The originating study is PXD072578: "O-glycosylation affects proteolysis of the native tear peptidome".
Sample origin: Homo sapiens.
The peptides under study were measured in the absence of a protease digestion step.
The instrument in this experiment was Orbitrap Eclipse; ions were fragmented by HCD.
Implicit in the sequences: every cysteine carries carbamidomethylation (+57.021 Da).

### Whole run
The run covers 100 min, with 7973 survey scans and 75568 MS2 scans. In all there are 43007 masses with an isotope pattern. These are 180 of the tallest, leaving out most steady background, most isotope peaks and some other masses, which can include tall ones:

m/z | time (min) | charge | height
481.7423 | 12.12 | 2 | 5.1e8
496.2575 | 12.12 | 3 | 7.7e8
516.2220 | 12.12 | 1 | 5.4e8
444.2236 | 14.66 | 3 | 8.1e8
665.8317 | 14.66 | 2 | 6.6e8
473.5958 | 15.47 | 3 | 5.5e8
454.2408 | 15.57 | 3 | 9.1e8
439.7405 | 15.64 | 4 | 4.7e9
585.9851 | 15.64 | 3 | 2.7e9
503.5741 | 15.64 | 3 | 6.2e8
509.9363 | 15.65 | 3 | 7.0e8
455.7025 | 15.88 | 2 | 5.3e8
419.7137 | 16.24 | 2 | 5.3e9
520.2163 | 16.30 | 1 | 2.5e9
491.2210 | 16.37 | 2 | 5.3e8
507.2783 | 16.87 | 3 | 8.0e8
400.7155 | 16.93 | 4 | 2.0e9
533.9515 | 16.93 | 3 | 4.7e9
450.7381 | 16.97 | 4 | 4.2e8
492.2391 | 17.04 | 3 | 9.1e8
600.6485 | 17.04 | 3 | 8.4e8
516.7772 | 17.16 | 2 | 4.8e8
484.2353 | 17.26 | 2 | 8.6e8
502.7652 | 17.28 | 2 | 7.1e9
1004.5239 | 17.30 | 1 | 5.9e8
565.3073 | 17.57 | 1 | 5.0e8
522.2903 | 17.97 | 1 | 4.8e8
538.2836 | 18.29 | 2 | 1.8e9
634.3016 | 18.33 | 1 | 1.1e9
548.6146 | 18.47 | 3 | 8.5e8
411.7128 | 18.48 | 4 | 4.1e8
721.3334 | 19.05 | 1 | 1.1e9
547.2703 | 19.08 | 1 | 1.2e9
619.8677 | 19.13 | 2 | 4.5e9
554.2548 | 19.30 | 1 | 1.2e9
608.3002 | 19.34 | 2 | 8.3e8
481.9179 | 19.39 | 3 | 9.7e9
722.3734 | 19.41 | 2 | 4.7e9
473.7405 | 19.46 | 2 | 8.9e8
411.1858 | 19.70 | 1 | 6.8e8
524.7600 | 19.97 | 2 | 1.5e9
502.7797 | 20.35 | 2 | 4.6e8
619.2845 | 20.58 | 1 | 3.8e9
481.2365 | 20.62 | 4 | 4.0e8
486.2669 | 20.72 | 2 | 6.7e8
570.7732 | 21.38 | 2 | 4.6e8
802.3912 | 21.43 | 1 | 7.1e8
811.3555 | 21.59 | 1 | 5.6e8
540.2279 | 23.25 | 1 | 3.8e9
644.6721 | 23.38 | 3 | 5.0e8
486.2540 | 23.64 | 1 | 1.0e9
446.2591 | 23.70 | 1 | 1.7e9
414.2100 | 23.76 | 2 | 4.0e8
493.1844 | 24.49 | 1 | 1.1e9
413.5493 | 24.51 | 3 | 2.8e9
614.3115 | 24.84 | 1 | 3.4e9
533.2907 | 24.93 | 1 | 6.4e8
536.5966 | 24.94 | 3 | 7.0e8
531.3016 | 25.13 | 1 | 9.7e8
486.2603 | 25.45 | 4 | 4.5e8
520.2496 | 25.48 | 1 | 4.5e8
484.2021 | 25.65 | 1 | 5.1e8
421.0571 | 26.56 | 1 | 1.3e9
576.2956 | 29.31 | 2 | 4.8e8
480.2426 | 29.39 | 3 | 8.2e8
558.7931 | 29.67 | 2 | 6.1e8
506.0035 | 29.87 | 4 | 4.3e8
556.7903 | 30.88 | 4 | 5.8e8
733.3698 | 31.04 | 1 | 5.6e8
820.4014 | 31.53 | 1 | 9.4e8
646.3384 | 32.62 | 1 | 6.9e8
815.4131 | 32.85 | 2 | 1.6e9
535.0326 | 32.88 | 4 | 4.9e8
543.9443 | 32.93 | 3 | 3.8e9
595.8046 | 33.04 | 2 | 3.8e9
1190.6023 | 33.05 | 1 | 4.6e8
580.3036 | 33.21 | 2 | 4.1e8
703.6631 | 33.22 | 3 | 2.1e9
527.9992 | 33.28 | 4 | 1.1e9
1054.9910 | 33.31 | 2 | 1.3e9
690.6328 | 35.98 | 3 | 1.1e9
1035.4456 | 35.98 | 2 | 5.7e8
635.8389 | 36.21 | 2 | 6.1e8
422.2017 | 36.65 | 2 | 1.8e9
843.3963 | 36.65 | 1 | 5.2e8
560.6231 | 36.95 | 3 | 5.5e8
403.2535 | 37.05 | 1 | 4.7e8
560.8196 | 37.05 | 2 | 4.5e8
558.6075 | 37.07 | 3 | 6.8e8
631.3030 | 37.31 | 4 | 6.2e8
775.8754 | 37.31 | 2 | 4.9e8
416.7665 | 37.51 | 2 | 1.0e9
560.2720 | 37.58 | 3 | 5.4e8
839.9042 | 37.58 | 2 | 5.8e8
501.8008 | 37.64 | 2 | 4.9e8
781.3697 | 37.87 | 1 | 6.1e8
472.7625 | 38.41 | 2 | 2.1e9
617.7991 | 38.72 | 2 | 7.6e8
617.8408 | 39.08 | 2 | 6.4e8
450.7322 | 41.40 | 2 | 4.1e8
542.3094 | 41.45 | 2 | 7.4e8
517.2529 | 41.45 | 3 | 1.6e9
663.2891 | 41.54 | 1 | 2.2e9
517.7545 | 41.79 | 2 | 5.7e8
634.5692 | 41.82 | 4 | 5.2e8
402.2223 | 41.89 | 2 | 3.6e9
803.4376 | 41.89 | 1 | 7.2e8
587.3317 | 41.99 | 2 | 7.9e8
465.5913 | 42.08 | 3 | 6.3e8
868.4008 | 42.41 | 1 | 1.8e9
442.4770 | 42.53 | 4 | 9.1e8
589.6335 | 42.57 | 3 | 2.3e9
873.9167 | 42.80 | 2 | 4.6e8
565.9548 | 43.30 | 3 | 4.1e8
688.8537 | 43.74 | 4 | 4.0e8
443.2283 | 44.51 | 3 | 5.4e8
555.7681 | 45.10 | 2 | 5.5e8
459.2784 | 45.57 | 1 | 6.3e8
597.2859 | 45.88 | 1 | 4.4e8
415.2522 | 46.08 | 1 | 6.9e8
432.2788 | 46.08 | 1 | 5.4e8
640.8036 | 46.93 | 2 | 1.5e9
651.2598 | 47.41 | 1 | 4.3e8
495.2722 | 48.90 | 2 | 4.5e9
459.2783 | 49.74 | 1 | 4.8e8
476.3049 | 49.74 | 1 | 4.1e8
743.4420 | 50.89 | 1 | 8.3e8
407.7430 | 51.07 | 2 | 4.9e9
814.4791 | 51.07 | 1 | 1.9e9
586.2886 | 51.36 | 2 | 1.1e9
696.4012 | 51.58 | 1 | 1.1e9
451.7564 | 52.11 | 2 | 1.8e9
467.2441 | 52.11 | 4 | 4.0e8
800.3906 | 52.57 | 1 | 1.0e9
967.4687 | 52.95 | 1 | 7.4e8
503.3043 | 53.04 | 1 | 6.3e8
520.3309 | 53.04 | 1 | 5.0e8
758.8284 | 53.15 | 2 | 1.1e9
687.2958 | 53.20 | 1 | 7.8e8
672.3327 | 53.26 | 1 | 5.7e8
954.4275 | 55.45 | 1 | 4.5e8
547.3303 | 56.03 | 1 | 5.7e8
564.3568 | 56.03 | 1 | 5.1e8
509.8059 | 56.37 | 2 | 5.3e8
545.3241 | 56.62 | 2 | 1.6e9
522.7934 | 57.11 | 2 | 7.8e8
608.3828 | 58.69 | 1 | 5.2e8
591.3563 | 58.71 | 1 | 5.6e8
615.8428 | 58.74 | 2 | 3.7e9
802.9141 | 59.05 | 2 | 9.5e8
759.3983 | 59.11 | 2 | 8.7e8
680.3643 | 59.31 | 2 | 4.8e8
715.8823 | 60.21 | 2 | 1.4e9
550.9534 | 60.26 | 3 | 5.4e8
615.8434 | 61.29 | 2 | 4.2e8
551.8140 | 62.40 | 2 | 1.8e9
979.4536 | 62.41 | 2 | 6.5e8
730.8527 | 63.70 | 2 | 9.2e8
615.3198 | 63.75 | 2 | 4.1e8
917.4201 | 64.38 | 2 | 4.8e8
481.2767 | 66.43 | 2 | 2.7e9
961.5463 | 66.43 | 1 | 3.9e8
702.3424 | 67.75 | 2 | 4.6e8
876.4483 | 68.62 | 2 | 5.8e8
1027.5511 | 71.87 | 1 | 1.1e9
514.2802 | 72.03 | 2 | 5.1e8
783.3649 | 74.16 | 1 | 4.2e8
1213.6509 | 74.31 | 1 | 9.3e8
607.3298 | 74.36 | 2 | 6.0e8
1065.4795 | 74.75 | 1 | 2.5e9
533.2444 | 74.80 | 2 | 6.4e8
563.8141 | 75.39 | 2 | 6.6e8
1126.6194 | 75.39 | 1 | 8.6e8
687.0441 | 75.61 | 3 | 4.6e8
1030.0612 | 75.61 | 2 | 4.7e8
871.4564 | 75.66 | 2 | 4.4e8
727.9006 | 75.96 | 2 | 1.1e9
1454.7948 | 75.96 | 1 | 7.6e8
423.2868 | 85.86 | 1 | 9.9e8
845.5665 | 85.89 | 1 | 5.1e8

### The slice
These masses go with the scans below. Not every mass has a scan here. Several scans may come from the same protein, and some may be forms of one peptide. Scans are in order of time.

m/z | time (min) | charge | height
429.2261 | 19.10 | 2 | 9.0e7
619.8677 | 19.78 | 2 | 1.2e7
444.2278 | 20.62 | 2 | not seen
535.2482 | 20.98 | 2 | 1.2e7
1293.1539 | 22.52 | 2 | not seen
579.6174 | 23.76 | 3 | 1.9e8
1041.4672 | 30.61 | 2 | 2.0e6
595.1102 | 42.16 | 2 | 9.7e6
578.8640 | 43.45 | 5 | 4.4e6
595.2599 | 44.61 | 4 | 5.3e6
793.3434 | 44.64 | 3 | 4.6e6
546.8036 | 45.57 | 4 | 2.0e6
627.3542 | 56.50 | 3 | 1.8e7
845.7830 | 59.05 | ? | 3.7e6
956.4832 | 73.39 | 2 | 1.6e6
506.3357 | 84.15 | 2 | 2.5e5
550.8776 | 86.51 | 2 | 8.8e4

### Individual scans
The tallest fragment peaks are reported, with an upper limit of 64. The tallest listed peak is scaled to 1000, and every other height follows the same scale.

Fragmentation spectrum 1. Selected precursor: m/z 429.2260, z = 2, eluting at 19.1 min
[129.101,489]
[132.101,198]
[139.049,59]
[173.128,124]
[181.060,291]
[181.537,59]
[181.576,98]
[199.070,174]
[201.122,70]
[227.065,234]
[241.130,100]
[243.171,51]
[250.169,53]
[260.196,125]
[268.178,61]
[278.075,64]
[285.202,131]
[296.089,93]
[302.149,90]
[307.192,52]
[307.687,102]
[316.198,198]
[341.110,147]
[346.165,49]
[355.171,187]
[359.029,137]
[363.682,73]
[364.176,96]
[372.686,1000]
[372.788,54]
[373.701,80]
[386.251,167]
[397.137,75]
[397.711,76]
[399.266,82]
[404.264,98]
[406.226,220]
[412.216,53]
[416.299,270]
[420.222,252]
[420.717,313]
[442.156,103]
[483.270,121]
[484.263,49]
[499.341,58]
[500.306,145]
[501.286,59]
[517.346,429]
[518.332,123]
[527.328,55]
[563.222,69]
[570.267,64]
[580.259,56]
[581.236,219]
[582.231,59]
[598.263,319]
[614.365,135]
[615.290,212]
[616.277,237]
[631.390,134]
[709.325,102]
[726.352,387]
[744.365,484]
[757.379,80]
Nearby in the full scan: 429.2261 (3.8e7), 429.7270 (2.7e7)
Proposed peptide: (-17.03)-QDAGSRKL 50%
Source protein: E3 SUMO-protein ligase CBX4 (CBX4, O00257), if the peptide is right
Labelled peaks:
  132.101 y1
  199.070 a2
  227.065 b2
  243.171 y2-NH3
  260.196 y2
  307.192 y6-H2O++
  307.687 y6-NH3++
  316.198 y6++
  355.171 b7-NH3++
  363.682 b7++
  399.266 y3-NH3
  416.299 y3
  420.222 precursor-H2O++
  420.717 precursor-NH3++
  442.156 b5
  570.267 a6
  581.236 b6-NH3
  598.263 b6
  614.365 y6-NH3
  631.390 y6
  709.325 b7-NH3
  726.352 b7

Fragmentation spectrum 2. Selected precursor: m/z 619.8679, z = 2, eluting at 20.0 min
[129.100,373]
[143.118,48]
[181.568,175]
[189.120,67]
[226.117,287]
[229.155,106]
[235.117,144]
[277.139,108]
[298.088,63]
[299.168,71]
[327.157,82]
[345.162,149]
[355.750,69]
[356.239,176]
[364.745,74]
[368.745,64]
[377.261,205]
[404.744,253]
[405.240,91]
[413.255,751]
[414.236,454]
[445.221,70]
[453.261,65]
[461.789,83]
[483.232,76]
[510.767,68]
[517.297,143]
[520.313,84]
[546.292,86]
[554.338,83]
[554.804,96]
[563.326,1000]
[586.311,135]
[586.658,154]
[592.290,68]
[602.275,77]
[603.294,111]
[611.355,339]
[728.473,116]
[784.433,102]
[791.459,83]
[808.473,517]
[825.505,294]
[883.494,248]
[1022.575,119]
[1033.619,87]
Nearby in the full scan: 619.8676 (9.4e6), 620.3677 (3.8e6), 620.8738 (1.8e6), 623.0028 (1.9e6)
Proposed peptide: KRAKVGAGGGAPVA 30%
Source protein: Striated muscle preferentially expressed protein kinase (SPEG, Q15772), if the peptide is right
Labelled peaks:
  189.120 y2
  226.117 internal-GAP
  356.239 b3
  404.744 b9-NH3++
  413.255 b9++
  414.236 y5
  517.297 b12-NH3++
  611.355 precursor-NH3++
  808.473 b9-NH3
  825.505 b9
  883.494 y11

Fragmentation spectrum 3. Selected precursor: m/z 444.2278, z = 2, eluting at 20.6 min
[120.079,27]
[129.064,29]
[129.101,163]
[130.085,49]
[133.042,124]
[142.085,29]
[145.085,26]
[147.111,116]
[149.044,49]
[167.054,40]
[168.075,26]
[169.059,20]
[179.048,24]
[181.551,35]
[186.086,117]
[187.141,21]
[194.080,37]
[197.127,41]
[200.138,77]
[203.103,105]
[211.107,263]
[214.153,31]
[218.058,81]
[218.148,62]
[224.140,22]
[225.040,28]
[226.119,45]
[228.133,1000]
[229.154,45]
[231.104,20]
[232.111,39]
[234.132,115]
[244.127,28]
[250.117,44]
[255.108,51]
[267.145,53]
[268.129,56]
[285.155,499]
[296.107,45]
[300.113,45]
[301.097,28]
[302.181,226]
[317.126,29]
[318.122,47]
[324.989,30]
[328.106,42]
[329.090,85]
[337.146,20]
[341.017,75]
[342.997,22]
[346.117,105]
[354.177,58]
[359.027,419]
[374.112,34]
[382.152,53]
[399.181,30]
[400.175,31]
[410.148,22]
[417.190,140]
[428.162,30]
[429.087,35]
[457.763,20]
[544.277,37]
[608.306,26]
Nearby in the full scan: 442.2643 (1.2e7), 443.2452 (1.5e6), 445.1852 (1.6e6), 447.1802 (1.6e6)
Proposed peptide: no peptide assigned

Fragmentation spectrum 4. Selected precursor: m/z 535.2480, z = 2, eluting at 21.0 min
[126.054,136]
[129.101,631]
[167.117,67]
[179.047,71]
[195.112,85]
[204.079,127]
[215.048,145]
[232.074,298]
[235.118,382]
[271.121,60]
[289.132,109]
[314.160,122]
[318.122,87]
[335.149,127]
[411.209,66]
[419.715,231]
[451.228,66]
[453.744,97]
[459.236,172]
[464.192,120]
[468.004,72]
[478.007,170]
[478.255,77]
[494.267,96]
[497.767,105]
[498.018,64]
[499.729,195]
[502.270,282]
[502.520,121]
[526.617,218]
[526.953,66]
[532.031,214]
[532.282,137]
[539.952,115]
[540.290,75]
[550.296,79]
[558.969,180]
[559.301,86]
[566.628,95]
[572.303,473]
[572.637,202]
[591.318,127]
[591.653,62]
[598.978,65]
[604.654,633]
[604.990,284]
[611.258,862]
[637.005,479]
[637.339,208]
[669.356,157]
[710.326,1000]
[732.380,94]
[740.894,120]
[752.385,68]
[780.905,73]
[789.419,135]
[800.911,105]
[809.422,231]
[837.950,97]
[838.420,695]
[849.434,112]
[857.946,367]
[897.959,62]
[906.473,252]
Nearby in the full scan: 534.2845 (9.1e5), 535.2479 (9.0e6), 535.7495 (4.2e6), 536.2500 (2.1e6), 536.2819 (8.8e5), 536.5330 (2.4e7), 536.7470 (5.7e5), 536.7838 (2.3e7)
Proposed peptide: no peptide assigned

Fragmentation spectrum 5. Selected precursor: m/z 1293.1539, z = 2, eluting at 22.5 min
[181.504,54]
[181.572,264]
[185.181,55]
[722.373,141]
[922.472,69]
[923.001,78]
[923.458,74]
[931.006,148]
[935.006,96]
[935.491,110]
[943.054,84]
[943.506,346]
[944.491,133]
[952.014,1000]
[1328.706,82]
Proposed peptide: no reliable match

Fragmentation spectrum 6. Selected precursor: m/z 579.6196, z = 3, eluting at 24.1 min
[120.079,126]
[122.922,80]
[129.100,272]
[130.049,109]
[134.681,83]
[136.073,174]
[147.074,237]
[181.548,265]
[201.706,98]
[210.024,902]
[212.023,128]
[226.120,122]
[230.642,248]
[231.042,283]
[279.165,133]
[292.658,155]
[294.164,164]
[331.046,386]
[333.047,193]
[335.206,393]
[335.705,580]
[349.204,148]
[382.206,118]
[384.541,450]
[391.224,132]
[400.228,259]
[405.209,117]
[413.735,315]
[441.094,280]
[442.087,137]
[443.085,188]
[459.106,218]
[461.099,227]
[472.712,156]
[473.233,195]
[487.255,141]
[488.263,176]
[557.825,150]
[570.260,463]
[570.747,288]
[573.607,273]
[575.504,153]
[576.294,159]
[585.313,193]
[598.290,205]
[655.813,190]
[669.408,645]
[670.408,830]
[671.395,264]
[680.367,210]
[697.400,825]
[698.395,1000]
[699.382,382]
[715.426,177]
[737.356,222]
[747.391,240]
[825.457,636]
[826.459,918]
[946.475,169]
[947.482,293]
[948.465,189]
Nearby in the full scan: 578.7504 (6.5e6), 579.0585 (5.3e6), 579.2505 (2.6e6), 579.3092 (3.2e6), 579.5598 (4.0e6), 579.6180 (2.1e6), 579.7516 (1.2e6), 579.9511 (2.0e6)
Proposed peptide: no confident match

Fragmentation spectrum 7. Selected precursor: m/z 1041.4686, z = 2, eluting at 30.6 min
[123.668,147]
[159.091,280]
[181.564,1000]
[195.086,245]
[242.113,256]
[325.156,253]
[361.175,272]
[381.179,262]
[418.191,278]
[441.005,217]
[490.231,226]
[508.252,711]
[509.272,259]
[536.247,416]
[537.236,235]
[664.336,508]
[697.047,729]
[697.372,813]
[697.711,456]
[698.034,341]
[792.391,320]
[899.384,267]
Proposed peptide: no confident match

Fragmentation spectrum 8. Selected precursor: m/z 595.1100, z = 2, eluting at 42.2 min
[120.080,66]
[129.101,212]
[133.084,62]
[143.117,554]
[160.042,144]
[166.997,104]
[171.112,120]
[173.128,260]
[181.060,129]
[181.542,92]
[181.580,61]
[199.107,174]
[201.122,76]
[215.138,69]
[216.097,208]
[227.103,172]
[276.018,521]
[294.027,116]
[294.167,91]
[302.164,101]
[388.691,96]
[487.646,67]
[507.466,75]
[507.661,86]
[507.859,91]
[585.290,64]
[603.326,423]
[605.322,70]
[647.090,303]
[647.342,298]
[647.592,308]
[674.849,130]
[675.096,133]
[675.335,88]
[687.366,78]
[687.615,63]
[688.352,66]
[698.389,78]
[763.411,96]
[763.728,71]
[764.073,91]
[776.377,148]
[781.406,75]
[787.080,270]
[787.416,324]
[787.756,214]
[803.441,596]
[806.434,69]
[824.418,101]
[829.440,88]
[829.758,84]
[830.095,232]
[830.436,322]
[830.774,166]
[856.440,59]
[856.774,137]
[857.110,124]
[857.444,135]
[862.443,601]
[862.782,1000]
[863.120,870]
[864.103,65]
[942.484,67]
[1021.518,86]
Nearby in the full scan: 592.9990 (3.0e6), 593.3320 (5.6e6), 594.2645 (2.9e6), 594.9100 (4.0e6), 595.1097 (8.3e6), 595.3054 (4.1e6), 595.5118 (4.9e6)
Proposed peptide: unidentified

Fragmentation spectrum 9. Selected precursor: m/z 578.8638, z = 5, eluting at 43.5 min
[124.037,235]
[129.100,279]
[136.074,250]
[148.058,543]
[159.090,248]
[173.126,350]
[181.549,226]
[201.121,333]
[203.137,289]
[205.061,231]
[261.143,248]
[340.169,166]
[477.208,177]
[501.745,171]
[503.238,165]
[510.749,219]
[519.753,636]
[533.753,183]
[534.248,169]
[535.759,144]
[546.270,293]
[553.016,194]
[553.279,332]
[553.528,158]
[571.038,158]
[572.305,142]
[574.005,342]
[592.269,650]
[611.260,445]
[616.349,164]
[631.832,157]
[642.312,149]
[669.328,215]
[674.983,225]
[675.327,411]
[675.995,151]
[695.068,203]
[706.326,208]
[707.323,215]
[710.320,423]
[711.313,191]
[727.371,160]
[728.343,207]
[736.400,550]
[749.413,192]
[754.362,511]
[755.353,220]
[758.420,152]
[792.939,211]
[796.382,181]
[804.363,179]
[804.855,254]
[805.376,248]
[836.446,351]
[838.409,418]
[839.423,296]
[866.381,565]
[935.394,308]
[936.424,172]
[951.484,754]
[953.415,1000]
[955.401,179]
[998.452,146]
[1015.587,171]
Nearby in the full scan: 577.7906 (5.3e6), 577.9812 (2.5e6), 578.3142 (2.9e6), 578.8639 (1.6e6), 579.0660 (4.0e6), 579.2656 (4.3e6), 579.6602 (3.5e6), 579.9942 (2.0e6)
Proposed peptide: unassigned

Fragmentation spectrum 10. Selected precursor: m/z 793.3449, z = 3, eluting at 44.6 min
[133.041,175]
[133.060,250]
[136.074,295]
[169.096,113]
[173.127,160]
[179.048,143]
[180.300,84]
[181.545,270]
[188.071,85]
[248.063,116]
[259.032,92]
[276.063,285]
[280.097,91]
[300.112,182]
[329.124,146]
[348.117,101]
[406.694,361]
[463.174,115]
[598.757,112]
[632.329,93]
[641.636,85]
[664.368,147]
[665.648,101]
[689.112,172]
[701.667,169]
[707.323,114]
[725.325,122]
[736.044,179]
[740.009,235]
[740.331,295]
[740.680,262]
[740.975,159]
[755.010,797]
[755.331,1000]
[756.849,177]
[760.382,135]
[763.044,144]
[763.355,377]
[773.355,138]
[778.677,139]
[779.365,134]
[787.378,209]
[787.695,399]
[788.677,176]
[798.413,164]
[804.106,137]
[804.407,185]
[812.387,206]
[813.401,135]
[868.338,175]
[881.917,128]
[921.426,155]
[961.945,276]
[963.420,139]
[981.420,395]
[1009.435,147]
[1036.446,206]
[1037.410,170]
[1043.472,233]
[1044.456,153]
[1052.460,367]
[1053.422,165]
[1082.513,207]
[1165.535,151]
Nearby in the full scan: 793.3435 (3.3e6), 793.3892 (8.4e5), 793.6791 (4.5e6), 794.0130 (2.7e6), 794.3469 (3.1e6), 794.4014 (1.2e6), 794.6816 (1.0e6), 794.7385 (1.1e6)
Proposed peptide: DCYCRIPACIAGERRYGTC 90%
Source protein: Neutrophil defensin 3 (DEFA3, P59666)
Labelled peaks:
  136.074 immonium Y
  179.048 y1
  276.063 b2
  280.097 y2
  406.694 y6++
  707.323 y12++
  812.387 y6
  868.338 b6
  881.917 y15-NH3++
  961.945 y16-NH3++
  981.420 y8-NH3
  1036.446 b8
  1043.472 y17-NH3++
  1052.460 y9-NH3
  1165.535 y10-NH3

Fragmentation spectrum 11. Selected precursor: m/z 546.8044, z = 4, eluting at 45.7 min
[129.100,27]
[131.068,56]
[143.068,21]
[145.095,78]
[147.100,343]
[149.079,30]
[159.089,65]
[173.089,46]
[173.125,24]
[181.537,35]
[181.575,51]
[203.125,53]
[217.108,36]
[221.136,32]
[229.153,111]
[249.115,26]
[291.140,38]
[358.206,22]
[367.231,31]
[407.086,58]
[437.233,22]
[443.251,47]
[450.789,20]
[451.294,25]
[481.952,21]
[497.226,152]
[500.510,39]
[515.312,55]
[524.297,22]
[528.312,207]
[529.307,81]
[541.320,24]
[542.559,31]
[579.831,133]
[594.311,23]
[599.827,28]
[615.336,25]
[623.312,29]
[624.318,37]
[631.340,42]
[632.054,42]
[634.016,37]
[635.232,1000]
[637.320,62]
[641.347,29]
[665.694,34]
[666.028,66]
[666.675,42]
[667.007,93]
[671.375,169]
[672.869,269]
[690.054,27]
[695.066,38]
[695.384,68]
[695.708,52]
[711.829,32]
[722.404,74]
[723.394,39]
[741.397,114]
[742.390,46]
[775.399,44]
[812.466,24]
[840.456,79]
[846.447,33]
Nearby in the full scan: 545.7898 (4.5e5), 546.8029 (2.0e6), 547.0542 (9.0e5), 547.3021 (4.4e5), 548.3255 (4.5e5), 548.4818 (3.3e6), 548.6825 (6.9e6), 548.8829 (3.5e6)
Proposed peptide: TAIRNGQVWEESLKRLRQ 90%
Source protein: Lactoperoxidase (LPO, P22079)
Labelled peaks:
  145.095 a2
  159.089 immonium W
  173.089 b2
  450.789 y7++
  515.312 y8++
  579.831 y9++
  671.375 y16+++
  672.869 y10++
  722.404 y11++
  723.394 b7-H2O
  741.397 b7
  812.466 a8
  840.456 b8

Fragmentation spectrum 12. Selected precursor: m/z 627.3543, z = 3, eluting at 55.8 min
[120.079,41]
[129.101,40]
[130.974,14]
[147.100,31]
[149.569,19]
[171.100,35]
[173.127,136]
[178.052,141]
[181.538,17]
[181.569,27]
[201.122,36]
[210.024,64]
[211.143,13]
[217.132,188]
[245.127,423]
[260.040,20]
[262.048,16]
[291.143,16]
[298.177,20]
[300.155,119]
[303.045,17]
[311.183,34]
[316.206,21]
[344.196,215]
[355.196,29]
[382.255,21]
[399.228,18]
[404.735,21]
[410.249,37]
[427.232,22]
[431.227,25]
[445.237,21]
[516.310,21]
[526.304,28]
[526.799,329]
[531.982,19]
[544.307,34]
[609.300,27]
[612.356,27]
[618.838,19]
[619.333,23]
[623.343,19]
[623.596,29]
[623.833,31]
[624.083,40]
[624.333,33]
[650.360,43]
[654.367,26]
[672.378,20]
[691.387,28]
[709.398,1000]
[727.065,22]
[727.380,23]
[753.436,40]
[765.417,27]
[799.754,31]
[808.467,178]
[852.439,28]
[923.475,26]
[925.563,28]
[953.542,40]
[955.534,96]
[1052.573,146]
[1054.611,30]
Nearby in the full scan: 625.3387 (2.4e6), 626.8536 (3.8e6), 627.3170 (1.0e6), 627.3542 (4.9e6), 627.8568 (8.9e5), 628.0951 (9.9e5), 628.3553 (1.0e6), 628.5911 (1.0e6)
Proposed peptide: no peptide assigned
A peptide near this m/z would explain some peaks: SLPFVPGRVPPS (2+, m/z 626.85): b2 201.122, b3 298.177, y3 300.155, y7 709.398, y8 808.467, y9 955.534

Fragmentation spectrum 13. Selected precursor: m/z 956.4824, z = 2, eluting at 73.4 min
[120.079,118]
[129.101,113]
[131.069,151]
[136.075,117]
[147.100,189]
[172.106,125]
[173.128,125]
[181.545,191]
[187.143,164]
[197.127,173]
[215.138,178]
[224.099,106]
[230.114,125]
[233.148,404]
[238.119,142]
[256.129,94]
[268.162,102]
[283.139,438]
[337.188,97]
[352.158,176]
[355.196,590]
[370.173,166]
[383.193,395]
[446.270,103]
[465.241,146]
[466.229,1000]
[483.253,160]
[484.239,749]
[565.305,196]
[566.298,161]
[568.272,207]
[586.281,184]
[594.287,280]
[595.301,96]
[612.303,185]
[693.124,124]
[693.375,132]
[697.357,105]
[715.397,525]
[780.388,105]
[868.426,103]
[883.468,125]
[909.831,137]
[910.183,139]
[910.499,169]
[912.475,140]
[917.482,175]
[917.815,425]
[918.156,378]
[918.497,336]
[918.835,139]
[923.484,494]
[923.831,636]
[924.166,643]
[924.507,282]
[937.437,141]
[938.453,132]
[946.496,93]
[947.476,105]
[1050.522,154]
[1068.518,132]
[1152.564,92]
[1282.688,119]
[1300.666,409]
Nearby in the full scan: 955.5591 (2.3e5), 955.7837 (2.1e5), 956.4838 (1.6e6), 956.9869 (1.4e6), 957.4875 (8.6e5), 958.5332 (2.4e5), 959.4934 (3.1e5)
Proposed peptide: (-17.03)-QSALTQPASVSGSPGQSITI 90%
Source protein: Immunoglobulin lambda variable 2-14 (IGLV2-14, P01704) (or a close relative)
Labelled peaks:
  215.138 y2-H2O
  233.148 y2
  238.119 internal-PAS-H2O
  256.129 internal-PAS
  283.139 internal-PGQ
  355.196 a4
  370.173 internal-SPGQ
  383.193 b4
  466.229 b5-H2O
  483.253 internal-PGQSI
  484.239 b5
  594.287 b6-H2O
  612.303 b6
  715.397 y7
  780.388 b8
  946.496 y10
  947.476 precursor-H2O++
  1282.688 y14-H2O
  1300.666 y14

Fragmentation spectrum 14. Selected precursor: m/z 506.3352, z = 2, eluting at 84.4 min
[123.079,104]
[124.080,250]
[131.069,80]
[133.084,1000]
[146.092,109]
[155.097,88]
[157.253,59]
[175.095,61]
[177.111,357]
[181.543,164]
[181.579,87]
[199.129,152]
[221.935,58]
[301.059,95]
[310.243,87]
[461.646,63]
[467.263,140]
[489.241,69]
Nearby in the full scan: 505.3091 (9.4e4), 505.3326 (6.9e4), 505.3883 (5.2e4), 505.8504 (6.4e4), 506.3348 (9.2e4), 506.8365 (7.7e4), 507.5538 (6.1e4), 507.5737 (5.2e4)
Proposed peptide: no peptide assigned

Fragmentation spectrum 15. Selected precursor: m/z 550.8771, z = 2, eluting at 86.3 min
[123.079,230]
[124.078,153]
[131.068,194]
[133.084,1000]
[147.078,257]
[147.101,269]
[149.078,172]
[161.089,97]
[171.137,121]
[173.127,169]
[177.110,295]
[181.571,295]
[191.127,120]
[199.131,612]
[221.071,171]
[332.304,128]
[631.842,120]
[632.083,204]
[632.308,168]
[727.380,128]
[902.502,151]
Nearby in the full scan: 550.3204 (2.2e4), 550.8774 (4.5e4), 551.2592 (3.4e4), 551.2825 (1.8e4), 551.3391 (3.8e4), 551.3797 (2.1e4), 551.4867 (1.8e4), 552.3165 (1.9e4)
Proposed peptide: no confident match

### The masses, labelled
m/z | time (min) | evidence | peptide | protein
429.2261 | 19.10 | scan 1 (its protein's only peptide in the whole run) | (-17.03)-QDAGSRKL (only a guess) | CBX4, if the peptide is right (rests on one peptide)
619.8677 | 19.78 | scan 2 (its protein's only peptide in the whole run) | KRAKVGAGGGAPVA (only a guess) | SPEG, if the peptide is right (rests on one peptide)
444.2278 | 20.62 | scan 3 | unassigned | -
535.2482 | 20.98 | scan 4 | unassigned | -
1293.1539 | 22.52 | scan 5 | unassigned | -
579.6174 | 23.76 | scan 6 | unassigned | -
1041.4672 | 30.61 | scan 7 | unassigned | -
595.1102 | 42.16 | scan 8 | unassigned | -
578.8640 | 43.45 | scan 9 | unassigned | -
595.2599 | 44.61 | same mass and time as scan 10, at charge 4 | DCYCRIPACIAGERRYGTC | DEFA3
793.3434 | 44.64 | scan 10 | DCYCRIPACIAGERRYGTC | DEFA3
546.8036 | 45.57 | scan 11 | TAIRNGQVWEESLKRLRQ | LPO
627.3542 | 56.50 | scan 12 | unassigned | -
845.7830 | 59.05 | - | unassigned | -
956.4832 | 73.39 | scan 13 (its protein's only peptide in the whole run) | (-17.03)-QSALTQPASVSGSPGQSITI | IGLV2-14 (or a close relative) (rests on one peptide)
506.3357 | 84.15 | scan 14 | unassigned | -
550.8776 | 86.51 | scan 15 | unassigned | -